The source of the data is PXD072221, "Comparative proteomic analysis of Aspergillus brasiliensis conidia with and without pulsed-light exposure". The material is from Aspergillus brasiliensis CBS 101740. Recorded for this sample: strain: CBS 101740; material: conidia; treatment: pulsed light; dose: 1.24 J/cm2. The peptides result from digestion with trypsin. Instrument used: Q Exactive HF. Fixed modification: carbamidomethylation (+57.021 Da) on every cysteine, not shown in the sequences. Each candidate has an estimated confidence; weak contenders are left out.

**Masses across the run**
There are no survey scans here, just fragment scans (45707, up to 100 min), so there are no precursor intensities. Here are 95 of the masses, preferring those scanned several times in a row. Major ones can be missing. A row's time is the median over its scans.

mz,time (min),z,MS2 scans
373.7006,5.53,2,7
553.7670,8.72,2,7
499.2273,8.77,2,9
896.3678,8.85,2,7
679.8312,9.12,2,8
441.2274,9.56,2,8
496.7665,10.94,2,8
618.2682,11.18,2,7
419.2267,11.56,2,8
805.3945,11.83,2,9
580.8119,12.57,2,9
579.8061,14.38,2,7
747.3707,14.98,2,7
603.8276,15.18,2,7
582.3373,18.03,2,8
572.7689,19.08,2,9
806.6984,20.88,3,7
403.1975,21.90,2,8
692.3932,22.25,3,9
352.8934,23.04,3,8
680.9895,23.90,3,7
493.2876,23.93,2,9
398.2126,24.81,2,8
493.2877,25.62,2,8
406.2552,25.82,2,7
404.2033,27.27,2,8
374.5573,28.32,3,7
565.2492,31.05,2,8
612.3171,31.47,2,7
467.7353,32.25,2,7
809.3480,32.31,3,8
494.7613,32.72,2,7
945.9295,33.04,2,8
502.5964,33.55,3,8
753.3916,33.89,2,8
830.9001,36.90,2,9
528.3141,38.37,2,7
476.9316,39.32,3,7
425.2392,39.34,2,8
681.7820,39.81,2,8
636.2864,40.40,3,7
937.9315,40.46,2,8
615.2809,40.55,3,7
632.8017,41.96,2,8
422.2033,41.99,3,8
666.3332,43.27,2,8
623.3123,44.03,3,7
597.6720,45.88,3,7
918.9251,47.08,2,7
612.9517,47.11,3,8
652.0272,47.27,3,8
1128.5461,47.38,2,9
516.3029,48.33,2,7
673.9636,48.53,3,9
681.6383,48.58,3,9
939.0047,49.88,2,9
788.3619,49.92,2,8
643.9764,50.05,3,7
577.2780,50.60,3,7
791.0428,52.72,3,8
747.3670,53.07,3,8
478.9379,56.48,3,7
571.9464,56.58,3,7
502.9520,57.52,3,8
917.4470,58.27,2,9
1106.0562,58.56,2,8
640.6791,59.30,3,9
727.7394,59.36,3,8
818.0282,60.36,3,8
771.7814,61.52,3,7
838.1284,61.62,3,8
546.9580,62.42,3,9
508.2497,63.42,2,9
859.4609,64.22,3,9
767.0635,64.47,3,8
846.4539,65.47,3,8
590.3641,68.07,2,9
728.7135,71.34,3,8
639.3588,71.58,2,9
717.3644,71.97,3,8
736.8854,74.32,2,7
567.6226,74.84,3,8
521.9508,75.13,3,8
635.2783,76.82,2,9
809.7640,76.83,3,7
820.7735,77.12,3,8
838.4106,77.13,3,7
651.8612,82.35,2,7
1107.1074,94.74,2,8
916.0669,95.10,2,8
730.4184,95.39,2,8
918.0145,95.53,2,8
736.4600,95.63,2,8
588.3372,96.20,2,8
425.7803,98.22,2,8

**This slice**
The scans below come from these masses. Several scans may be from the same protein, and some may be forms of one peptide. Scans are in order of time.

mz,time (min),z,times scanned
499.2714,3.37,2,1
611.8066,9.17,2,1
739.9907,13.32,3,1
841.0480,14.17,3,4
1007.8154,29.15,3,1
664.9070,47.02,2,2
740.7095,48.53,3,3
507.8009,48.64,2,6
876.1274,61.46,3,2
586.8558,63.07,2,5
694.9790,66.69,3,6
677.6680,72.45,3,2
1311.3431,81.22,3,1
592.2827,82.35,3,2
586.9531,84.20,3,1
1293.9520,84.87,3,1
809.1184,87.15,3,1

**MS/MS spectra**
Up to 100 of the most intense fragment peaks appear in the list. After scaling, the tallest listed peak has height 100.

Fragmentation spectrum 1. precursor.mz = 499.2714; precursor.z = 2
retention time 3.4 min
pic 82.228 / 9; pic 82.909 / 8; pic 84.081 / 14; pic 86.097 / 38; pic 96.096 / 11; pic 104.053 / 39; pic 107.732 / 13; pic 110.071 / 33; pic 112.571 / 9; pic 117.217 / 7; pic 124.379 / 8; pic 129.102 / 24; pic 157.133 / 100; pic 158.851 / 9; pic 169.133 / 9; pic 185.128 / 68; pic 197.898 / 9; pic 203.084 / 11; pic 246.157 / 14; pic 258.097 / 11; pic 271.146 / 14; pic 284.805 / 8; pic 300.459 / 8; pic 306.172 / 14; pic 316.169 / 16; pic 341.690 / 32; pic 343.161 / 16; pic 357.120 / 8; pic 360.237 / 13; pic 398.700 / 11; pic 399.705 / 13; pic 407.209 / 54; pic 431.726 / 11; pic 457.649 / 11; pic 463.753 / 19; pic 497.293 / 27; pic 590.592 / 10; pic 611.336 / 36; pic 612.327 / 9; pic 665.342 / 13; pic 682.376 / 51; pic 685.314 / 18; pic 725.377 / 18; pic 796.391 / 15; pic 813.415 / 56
Peaks accounted for: a2 (157.133) | b2 (185.128) | y7 (813.415) | y7^2 (407.209) | y6 (682.376) | immonium M (104.053) | immonium L/I (86.097) | y5 (611.336) | immonium H (110.071) | y6^2 (341.690) | y4 (497.293) | y1-18 (129.102) | y8^2 (463.753) | b3 (316.169) | y7-17 (796.391) | immonium K-17 (84.081) | y5^2 (306.172) | y6-17 (665.342) | y3 (360.237) | int. MA (203.084) | y7-17^2 (398.700)
First choice: ALMANHGRK
How sure: 99%
Not ruled out: n/a
From: Catalase (ASPBRDRAFT_130627, A0A1L9UD77)

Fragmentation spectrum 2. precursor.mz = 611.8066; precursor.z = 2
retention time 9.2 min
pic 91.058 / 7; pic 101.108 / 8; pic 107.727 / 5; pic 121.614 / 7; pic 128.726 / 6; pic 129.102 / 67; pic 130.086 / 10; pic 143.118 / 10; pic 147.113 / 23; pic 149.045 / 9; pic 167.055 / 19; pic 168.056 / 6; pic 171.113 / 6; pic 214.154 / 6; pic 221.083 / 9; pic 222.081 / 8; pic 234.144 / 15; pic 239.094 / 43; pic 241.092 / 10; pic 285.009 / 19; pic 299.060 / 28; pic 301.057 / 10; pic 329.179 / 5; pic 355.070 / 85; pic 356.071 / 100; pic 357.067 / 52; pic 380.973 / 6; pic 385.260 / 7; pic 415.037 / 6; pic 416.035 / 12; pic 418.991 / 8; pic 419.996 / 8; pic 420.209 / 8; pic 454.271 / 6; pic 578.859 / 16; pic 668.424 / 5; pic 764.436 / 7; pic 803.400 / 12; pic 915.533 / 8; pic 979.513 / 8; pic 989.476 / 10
Peaks accounted for: y1-18 (129.102) | y1 (147.113) | y2 (234.144) | b7 (803.400) | b9 (989.476) | y1-17 (130.086) | immonium K (101.108) | y4 (420.209) | b4 (454.271)
First choice: RSPIYADGESK
How sure: 90%
Not ruled out: n/a
From: Catalase (ASPBRDRAFT_130627, A0A1L9UD77)

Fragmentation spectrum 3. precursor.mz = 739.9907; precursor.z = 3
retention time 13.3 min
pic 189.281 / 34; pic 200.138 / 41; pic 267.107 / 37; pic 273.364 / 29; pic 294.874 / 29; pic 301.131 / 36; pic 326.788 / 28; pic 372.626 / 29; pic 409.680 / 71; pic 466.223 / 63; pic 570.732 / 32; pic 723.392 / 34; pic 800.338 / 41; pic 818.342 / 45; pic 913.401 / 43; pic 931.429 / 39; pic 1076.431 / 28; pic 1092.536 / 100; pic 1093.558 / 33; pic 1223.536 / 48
Peaks accounted for: b7^2 (409.680) | b8^2 (466.223) | b10-18 (1223.536) | b7 (818.342) | y8-64 (913.401) | b7-18 (800.338) | b8 (931.429) | b2 (267.107) | b5-18^2 (301.131) | y9^2 (570.732)
First choice: EHHSQAQLFYNSM(+15.99)SEHEK
How sure: 60%
Not ruled out: other (40%)
From: Catalase (ASPBRDRAFT_130627, A0A1L9UD77), if the peptide is right

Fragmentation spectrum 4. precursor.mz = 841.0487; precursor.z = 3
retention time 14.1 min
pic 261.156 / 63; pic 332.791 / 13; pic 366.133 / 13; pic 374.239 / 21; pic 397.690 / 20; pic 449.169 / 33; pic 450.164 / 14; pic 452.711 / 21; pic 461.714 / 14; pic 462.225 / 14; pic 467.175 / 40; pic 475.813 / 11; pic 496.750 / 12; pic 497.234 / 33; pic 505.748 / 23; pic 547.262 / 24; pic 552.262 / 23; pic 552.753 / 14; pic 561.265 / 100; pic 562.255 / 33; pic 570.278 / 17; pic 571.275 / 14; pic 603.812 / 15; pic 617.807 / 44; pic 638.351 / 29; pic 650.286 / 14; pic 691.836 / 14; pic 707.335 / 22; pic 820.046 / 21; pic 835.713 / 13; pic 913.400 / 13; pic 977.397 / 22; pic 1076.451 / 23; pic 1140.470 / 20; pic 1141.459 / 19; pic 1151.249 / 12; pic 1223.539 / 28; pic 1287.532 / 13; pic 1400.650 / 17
Peaks accounted for: b9^2 (561.265) | b10^2 (617.807) | b8^2 (497.234) | y10-64 (1223.539) | b4-18 (552.262) | b5 (707.335) | y8 (977.397) | b7-18^2 (452.711) | b6^2 (397.690) | y9 (1140.470) | b4 (570.278) | b9-17^2 (552.753) | b7^2 (461.714) | y10 (1287.532) | y8-64 (913.400)
First choice: FREHHSQAQLFYNSM(+15.99)SEHEK
How sure: 90%
Not ruled out: n/a
From: Catalase (ASPBRDRAFT_130627, A0A1L9UD77)

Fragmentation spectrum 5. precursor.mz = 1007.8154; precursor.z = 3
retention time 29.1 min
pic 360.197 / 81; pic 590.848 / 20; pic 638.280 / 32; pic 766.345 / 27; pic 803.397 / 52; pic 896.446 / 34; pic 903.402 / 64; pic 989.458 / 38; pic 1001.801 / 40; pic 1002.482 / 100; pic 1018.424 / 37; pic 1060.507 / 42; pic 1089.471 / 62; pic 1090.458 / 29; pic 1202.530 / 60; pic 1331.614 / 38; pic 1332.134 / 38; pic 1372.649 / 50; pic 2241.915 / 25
Peaks accounted for: y3 (360.197) | y7 (903.402) | y9 (1089.471) | y10 (1202.530) | b7 (803.397) | y12 (1372.649) | parent-18^3 (1001.801) | b24^2 (1331.614) | b9 (989.458) | y8 (1018.424) | y5 (638.280) | y6 (766.345)
First choice: RSPIYADGESKETSQGIIADHQYDGQR
How sure: 90%
Not ruled out: n/a
From: Catalase (ASPBRDRAFT_130627, A0A1L9UD77)

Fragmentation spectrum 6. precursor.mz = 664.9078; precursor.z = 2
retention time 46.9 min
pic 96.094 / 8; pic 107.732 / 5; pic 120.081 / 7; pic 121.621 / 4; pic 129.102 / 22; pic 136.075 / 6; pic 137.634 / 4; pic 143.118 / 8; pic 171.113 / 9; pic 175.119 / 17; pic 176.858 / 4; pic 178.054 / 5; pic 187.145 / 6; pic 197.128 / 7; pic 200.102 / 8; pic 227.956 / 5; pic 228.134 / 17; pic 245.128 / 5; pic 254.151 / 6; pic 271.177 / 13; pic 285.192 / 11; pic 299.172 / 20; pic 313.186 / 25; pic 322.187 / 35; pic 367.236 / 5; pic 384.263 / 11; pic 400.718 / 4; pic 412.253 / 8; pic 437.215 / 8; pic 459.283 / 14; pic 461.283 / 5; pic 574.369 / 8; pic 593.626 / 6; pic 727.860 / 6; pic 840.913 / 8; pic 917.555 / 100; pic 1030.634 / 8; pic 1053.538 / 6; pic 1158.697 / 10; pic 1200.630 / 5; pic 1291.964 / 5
Peaks accounted for: y8 (917.555) | int. AGAL (313.186) | b4 (299.172) | b3 (228.134) | y1 (175.119) | y8^2 (459.283) | a4 (271.177) | a5 (384.263) | y11 (1158.697) | b2 (171.113) | y9 (1030.634) | y5 (574.369) | b5 (412.253) | a2 (143.118) | int. AGA (200.102) | immonium F (120.081) | y4 (461.283) | int. PF (245.128)
First choice: VAGALPFVIGTKR
How sure: 99%
Not ruled out: n/a
From: Catalase (ASPBRDRAFT_130627, A0A1L9UD77)

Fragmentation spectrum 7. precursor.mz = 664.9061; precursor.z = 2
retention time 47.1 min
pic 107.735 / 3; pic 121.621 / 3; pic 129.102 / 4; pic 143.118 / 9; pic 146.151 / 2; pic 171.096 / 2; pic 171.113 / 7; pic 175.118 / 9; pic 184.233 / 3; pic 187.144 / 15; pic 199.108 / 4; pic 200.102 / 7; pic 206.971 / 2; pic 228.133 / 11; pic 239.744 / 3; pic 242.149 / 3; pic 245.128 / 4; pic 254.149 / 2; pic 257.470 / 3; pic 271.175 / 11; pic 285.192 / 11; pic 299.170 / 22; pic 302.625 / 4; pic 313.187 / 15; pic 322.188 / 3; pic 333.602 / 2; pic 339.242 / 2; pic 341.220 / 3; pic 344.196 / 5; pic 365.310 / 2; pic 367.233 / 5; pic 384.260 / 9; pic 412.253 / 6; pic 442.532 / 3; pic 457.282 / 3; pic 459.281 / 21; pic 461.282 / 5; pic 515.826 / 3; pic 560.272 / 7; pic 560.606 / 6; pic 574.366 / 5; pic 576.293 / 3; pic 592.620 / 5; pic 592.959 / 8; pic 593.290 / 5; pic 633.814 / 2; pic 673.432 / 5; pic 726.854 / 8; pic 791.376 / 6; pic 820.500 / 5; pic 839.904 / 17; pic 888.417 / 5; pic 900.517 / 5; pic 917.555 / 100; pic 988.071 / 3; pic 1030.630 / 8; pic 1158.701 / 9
The same precursor as scan 6 and at about the same time. Shared peaks include scan 6's b5, y1, y4, y5, y8, y8^2, y9 and y11.
Peaks accounted for: y8 (917.555) | b4 (299.170) | y8^2 (459.281) | int. AGAL (313.187) | b3 (228.133) | a4 (271.175) | y1 (175.118) | a5 (384.260) | a2 (143.118) | y11 (1158.701) | y9 (1030.630) | int. AGA (200.102) | b2 (171.113) | b5 (412.253) | y6 (673.432) | y4 (461.282) | y7 (820.500) | y8-17 (900.517) | y5 (574.366) | int. PFV (344.196) | int. PF (245.128) | y9^2 (515.826) | int. LPFV (457.282) | int. GAL (242.149)
First choice: VAGALPFVIGTKR
How sure: 99%
Not ruled out: n/a
From: Catalase (ASPBRDRAFT_130627, A0A1L9UD77)

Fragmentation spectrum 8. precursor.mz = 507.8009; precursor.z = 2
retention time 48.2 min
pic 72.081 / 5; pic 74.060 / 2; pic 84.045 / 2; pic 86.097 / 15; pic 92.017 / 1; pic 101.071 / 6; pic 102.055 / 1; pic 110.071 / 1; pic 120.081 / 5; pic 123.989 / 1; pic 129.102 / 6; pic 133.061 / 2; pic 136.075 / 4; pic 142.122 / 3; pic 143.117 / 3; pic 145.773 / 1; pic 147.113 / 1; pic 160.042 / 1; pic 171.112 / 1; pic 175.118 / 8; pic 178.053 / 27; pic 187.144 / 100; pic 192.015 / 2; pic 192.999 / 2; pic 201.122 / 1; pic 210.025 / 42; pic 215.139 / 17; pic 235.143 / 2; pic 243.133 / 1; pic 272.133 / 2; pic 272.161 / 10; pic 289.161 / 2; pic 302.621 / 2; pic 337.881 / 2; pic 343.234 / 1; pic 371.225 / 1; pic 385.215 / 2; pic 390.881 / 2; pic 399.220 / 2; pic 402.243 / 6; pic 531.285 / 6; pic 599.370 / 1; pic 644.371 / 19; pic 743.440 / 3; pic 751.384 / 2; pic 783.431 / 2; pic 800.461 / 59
Peaks accounted for: a2 (187.144) | y7 (800.461) | y5 (644.371) | b2 (215.139) | immonium L/I (86.097) | b3 (272.161) | y1 (175.118) | y3 (402.243) | y4 (531.285) | immonium V (72.081) | y6 (743.440) | int. IG-28 (143.117) | a1 (74.060) | immonium E-18 (84.045) | int. GVLE (399.220) | y2 (289.161) | y2-17 (272.133) | y7-17 (783.431) | y3-17 (385.215) | a4 (343.234) | int. IG (171.112) | int. LE (243.133) | b4 (371.225) | immonium E (102.055)
First choice: TIGVLELNR
How sure: 99%
Not ruled out: n/a
From: Catalase (ASPBRDRAFT_130627, A0A1L9UD77)

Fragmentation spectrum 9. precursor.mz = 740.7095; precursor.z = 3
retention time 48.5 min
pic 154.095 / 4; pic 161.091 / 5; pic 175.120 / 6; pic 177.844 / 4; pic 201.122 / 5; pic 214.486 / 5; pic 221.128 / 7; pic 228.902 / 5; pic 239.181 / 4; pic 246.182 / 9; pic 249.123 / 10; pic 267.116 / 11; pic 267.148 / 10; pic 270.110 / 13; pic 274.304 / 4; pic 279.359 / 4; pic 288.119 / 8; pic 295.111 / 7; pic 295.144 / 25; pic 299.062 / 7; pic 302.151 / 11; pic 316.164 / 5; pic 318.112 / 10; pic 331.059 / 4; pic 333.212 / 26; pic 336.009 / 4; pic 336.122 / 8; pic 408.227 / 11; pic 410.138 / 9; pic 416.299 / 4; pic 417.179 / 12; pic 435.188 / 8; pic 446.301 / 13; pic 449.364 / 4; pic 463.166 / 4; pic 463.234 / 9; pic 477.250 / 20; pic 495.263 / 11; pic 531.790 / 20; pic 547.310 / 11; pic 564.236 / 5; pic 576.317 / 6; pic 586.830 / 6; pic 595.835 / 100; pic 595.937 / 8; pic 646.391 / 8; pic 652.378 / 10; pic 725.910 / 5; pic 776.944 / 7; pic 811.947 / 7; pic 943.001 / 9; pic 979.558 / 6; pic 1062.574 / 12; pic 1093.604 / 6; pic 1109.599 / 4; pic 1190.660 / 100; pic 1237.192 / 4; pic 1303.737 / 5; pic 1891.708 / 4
Peaks accounted for: y11^2 (595.835) | y11 (1190.660) | int. DAT-18 (270.110) | int. M(+15.99)F-28 (267.116) | y10^2 (547.310) | y12^2 (652.378) | int. TF (249.123) | b3-18 (318.112) | y17^2 (943.001) | int. M(+15.99)FD (410.138) | int. FDAT (435.188) | y5 (646.391) | b3 (336.122) | int. DAT (288.119) | y15^2 (811.947) | int. TF-28 (221.128) | int. M(+15.99)F (295.111) | y11-18^2 (586.830) | y10 (1093.604) | y8 (979.558) | y12 (1303.737) | y13^2 (725.910) | a2 (161.091) | y3 (416.299)
First choice: STM(+15.99)FDATFIPGGPHVETLRK
How sure: 90%
Not ruled out: n/a
From: Catalase (ASPBRDRAFT_130627, A0A1L9UD77)

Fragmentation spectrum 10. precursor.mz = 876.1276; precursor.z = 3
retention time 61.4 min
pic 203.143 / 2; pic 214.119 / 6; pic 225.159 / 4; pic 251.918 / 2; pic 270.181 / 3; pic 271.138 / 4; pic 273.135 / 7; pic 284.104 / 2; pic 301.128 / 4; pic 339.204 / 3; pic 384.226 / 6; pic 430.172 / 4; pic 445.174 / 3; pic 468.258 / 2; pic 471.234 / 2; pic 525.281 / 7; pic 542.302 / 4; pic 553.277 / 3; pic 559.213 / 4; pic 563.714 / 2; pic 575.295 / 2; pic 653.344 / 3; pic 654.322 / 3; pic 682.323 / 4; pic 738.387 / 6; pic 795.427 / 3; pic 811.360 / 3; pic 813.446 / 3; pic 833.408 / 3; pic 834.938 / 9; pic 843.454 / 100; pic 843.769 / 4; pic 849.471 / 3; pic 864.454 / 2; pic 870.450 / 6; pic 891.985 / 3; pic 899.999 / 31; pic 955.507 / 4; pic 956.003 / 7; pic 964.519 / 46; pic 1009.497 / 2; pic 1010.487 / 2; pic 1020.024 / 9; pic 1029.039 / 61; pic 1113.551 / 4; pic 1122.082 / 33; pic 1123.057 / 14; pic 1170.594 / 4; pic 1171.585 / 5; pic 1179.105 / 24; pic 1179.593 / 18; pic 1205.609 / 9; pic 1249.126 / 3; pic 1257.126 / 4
Peaks accounted for: y14^2 (843.454) | y17^2 (1029.039) | y16^2 (964.519) | y18^2 (1122.082) | y15^2 (899.999) | y19^2 (1179.105) | y14-17^2 (834.938) | y10 (1205.609) | y17-18^2 (1020.024) | int. NW-28 (273.135) | y16-17^2 (956.003) | parent-17^3 (870.450) | b4 (384.226) | y12^2 (738.387) | int. VN (214.119) | int. NW (301.128) | int. NWEE (559.213) | int. GVN (271.138) | int. NWE (430.172) | b6-17 (682.323) | y19-17^2 (1170.594) | y16-18^2 (955.507) | y18-17^2 (1113.551) | y5 (653.344) | int. WEE (445.174) | b3 (270.181) | y7 (849.471) | b7-17 (811.360) | b5-17 (553.277) | y8 (1009.497)
First choice: LGVNWEELPINRPVCPVLNHNR
How sure: 99%
Not ruled out: n/a
From: Catalase (ASPBRDRAFT_130627, A0A1L9UD77)

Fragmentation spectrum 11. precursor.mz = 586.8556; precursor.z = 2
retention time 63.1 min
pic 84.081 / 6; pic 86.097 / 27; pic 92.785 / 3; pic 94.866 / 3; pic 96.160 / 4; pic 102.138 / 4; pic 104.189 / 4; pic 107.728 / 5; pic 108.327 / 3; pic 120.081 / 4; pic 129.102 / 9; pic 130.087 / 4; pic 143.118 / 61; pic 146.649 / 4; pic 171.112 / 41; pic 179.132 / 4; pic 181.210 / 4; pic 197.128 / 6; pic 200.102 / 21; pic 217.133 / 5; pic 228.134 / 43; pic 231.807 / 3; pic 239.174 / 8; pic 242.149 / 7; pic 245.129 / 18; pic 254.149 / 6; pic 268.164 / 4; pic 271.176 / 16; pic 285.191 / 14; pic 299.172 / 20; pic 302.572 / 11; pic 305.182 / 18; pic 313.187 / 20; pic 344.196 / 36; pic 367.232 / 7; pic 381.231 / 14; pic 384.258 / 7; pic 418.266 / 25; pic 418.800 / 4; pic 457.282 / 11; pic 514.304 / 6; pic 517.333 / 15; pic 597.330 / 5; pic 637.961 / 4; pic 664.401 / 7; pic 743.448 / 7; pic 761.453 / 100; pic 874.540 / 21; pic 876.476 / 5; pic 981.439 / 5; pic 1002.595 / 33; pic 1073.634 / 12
Relative to scan 7, the neutral mass is about 156.10 Da lighter. Recurring here: scan 7's b2, b3 and b4. Moved by the same mass: scan 7's y4 to 305.182 (y3 here), y5 to 418.266 (y4 here), y6 to 517.333 (y5 here), y7 to 664.401 (y6 here), y8 to 761.453 (y7 here).
Peaks accounted for: y7 (761.453) | a2 (143.118) | b3 (228.134) | b2 (171.112) | int. PFV (344.196) | y10 (1002.595) | immonium L/I (86.097) | y4 (418.266) | y8 (874.540) | int. AGA (200.102) | b4 (299.172) | int. AGAL (313.187) | int. PF (245.129) | y3 (305.182) | a4 (271.176) | y5 (517.333) | y7^2 (381.231) | y11 (1073.634) | int. LPFV (457.282) | y1-18 (129.102) | int. GAL (242.149) | y6 (664.401) | y7-18 (743.448) | immonium K-17 (84.081) | int. PFVIG (514.304) | int. PF-28 (217.133) | y1-17 (130.087) | immonium F (120.081)
First choice: VAGALPFVIGTK
How sure: 99%
Not ruled out: n/a
From: Catalase (ASPBRDRAFT_130627, A0A1L9UD77)

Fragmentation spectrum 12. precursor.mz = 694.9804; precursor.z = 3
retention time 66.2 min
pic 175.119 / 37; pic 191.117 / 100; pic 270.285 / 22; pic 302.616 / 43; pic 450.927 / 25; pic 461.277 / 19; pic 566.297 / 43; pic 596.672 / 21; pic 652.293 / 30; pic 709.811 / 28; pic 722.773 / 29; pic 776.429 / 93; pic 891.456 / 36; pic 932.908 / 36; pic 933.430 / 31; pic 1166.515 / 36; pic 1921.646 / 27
Peaks accounted for: a2 (191.117) | y6 (776.429) | y4 (566.297) | y1 (175.119) | y15^2 (932.908) | y7 (891.456) | y9 (1166.515) | y10^2 (652.293) | y11^2 (709.811)
First choice: AFGFELDHCDDPIVYER
How sure: 99%
Not ruled out: n/a
From: Catalase (ASPBRDRAFT_130627, A0A1L9UD77)

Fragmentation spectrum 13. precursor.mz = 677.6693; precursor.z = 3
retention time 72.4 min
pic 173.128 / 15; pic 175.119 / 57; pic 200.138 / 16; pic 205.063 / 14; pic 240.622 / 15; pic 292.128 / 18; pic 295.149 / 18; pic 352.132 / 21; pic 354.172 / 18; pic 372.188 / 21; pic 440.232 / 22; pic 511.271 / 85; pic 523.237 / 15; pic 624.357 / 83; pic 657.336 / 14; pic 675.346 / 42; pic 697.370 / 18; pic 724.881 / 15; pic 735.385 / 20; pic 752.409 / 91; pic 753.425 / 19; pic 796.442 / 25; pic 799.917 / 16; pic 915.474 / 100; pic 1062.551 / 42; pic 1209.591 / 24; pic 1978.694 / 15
Peaks accounted for: y7 (915.474) | y6 (752.409) | y4 (511.271) | y5 (624.357) | y1 (175.119) | y8 (1062.551) | b7 (675.346) | y3 (440.232) | int. GM(+15.99)F (352.132) | b4 (372.188) | y6-17 (735.385) | b4-18 (354.172) | int. YQ (292.128) | y2-17 (295.149) | int. AK (200.138) | b7-18 (657.336) | int. GM(+15.99) (205.063)
First choice: GAKDFVGM(+15.99)FFYQIAQHR
How sure: 99%
Not ruled out: n/a
From: Catalase (ASPBRDRAFT_130627, A0A1L9UD77)

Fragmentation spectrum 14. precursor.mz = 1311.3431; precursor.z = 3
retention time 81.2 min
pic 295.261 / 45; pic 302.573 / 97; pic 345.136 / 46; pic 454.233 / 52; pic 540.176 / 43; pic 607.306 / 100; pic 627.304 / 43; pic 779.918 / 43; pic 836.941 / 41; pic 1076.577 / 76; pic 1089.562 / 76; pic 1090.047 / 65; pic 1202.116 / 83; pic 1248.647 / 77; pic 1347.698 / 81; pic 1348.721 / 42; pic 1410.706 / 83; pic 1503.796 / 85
Peaks accounted for: y5 (607.306) | y15 (1503.796) | y22^2 (1202.116) | y27^2 (1410.706) | y12 (1248.647) | y10 (1076.577) | y20^2 (1089.562)
First choice: EALGSVLDVQVATSSAPQPVEWYGVVTAGGVQKPESFK isolated at M+1
How sure: 60%
Not ruled out: other (40%)
From: Catalase (ASPBRDRAFT_130627, A0A1L9UD77), if the peptide is right

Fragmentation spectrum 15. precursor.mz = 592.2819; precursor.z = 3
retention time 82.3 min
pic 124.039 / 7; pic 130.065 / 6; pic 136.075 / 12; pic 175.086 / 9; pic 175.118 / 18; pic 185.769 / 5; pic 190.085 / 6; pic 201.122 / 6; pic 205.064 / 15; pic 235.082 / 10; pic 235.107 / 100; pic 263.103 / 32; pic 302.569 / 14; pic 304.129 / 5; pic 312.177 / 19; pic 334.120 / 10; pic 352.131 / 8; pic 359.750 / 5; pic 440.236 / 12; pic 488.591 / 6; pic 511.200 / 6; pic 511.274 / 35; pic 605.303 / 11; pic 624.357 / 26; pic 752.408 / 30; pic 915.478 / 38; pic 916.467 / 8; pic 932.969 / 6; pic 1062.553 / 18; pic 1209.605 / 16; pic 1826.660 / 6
Against scan 13, the neutral mass is about 256.16 Da lighter. Shared peaks include scan 13's y1, y3, y4, y5, y6, y7 and y8.
Peaks accounted for: a2 (235.107) | y7 (915.478) | y4 (511.274) | b2 (263.103) | y6 (752.408) | y5 (624.357) | y2 (312.177) | y8 (1062.553) | y1 (175.118) | y9 (1209.605) | int. GM(+15.99) (205.064) | immonium Y (136.075) | y3 (440.236) | y9^2 (605.303) | int. GM(+15.99)F (352.131)
First choice: DFVGM(+15.99)FFYQIAQHR
How sure: 99%
Not ruled out: n/a
From: Catalase (ASPBRDRAFT_130627, A0A1L9UD77)

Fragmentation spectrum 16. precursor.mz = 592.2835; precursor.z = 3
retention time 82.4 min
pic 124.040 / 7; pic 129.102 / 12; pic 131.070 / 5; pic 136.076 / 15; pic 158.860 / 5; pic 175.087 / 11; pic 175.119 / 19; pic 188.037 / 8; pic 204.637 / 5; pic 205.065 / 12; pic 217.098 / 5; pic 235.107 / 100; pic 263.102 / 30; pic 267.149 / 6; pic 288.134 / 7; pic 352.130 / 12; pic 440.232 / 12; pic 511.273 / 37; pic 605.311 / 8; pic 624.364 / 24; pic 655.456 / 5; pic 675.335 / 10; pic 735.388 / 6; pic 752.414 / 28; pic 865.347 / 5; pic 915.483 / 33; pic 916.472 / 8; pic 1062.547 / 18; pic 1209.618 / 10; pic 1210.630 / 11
The same precursor as scan 15 and at about the same time. Recurring here: that scan's y1, y3, y4, y6, y7, y8, y9 and y9^2.
Peaks accounted for: a2 (235.107) | y4 (511.273) | y7 (915.483) | b2 (263.102) | y6 (752.414) | y1 (175.119) | y8 (1062.547) | immonium Y (136.076) | int. GM(+15.99) (205.065) | int. GM(+15.99)F (352.130) | y3 (440.232) | y9+i (1210.630) | y9 (1209.618) | y9^2 (605.311) | y6-17 (735.388)
First choice: DFVGM(+15.99)FFYQIAQHR
How sure: 99%
Not ruled out: n/a
From: Catalase (ASPBRDRAFT_130627, A0A1L9UD77)

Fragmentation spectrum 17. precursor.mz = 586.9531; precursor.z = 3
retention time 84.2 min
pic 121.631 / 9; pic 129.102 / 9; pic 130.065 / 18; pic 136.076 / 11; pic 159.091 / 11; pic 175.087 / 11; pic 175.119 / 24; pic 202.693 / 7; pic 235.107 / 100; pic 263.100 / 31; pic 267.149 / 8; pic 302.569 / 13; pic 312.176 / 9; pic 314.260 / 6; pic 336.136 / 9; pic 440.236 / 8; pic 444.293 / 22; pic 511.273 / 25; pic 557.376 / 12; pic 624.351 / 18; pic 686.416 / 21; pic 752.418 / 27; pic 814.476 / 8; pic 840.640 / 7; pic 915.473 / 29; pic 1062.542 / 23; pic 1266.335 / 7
Compared with scan 15, this peptide measures about 15.99 Da lighter. Shared peaks include that scan's y1, y2, y3, y4, y5, y6, y7 and y8.
Peaks accounted for: a2 (235.107) | b2 (263.100) | y7 (915.473) | y6 (752.418) | y4 (511.273) | y1 (175.119) | y8 (1062.542) | y5 (624.351) | immonium Y (136.076) | int. GMF (336.136) | y2 (312.176) | y3 (440.236)
First choice: DFVGMFFYQIAQHR
How sure: 99%
Not ruled out: n/a
From: Catalase (ASPBRDRAFT_130627, A0A1L9UD77)

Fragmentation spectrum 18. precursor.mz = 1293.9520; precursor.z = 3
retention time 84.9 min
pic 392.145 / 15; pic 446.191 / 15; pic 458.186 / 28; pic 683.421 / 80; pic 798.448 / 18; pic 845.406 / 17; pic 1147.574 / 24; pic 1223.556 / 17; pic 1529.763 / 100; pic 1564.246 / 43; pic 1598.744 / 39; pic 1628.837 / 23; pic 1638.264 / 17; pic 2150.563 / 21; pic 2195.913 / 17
Peaks accounted for: y14 (1529.763) | y6 (683.421) | y28^2 (1564.246) | b28^2 (1598.744) | b4 (458.186) | y10 (1147.574) | y15 (1628.837) | y7 (798.448) | b29-18^2 (1638.264) | int. DEF (392.145)
First choice: NVDEFFPQTEQVAFCTSHIVPGIDFSDDPLLQGR isolated at M+1
How sure: 60%
Not ruled out: other (40%)
From: Catalase (ASPBRDRAFT_130627, A0A1L9UD77), if the peptide is right

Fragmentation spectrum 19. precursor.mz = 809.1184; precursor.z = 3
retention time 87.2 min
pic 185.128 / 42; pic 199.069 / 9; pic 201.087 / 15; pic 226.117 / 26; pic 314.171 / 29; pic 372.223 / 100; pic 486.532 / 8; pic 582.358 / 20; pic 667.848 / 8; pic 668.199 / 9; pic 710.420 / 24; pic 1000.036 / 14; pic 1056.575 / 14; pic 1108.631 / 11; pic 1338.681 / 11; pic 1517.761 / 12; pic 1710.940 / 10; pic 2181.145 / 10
Peaks accounted for: y3 (372.223) | b2 (185.128) | b3 (314.171) | int. PQ (226.117) | y7 (710.420) | y5 (582.358) | int. AE (201.087) | y19^2 (1000.036) | y20^2 (1056.575) | b14 (1517.761) | y11 (1108.631)
First choice: LAEIDLTLAQQVAEVVGAPIPQK, carrying a sodium ion in place of a proton (+21.982 Da) at an undetermined site
How sure: 40%
Not ruled out: other (60%)
From: Catalase (ASPBRDRAFT_130627, A0A1L9UD77), if the peptide is right

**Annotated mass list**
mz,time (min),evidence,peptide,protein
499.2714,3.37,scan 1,ALMANHGRK,Catalase (A0A1L9UD77)
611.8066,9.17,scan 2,RSPIYADGESK,Catalase (A0A1L9UD77)
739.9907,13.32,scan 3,EHHSQAQLFYNSM(+15.99)SEHEK (uncertain),"Catalase (A0A1L9UD77), if the peptide is right"
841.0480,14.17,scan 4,FREHHSQAQLFYNSM(+15.99)SEHEK,Catalase (A0A1L9UD77)
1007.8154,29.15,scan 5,RSPIYADGESKETSQGIIADHQYDGQR,Catalase (A0A1L9UD77)
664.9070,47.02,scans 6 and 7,VAGALPFVIGTKR,Catalase (A0A1L9UD77)
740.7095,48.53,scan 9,STM(+15.99)FDATFIPGGPHVETLRK,Catalase (A0A1L9UD77)
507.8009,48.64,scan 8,TIGVLELNR,Catalase (A0A1L9UD77)
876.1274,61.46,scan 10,LGVNWEELPINRPVCPVLNHNR,Catalase (A0A1L9UD77)
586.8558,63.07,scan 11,VAGALPFVIGTK,Catalase (A0A1L9UD77)
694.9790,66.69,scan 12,AFGFELDHCDDPIVYER,Catalase (A0A1L9UD77)
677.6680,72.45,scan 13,GAKDFVGM(+15.99)FFYQIAQHR,Catalase (A0A1L9UD77)
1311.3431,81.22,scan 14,EALGSVLDVQVATSSAPQPVEWYGVVTAGGVQKPESFK isolated at M+1 (uncertain),"Catalase (A0A1L9UD77), if the peptide is right"
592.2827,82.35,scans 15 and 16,DFVGM(+15.99)FFYQIAQHR,Catalase (A0A1L9UD77)
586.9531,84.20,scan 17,DFVGMFFYQIAQHR,Catalase (A0A1L9UD77)
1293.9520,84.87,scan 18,NVDEFFPQTEQVAFCTSHIVPGIDFSDDPLLQGR isolated at M+1 (uncertain),"Catalase (A0A1L9UD77), if the peptide is right"
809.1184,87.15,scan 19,LAEIDLTLAQQVAEVVGAPIPQK with a sodium ion in place of a proton (+21.982 Da); the site is not settled (only a guess),"Catalase (A0A1L9UD77), if the peptide is right"

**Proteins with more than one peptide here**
- Scans 1, 2, 4, 5, 6, 7, 8, 9, 10, 11, 12, 13, 15, 16 and 17: 12 peptides of Catalase (ASPBRDRAFT_130627, A0A1L9UD77). These scans cover residues 334-342, 388-409, 463-482, 488-504, 533-541, 584-642 and 717-733 of its 748 residues. Scans 3, 14, 18 and 19 may belong here too.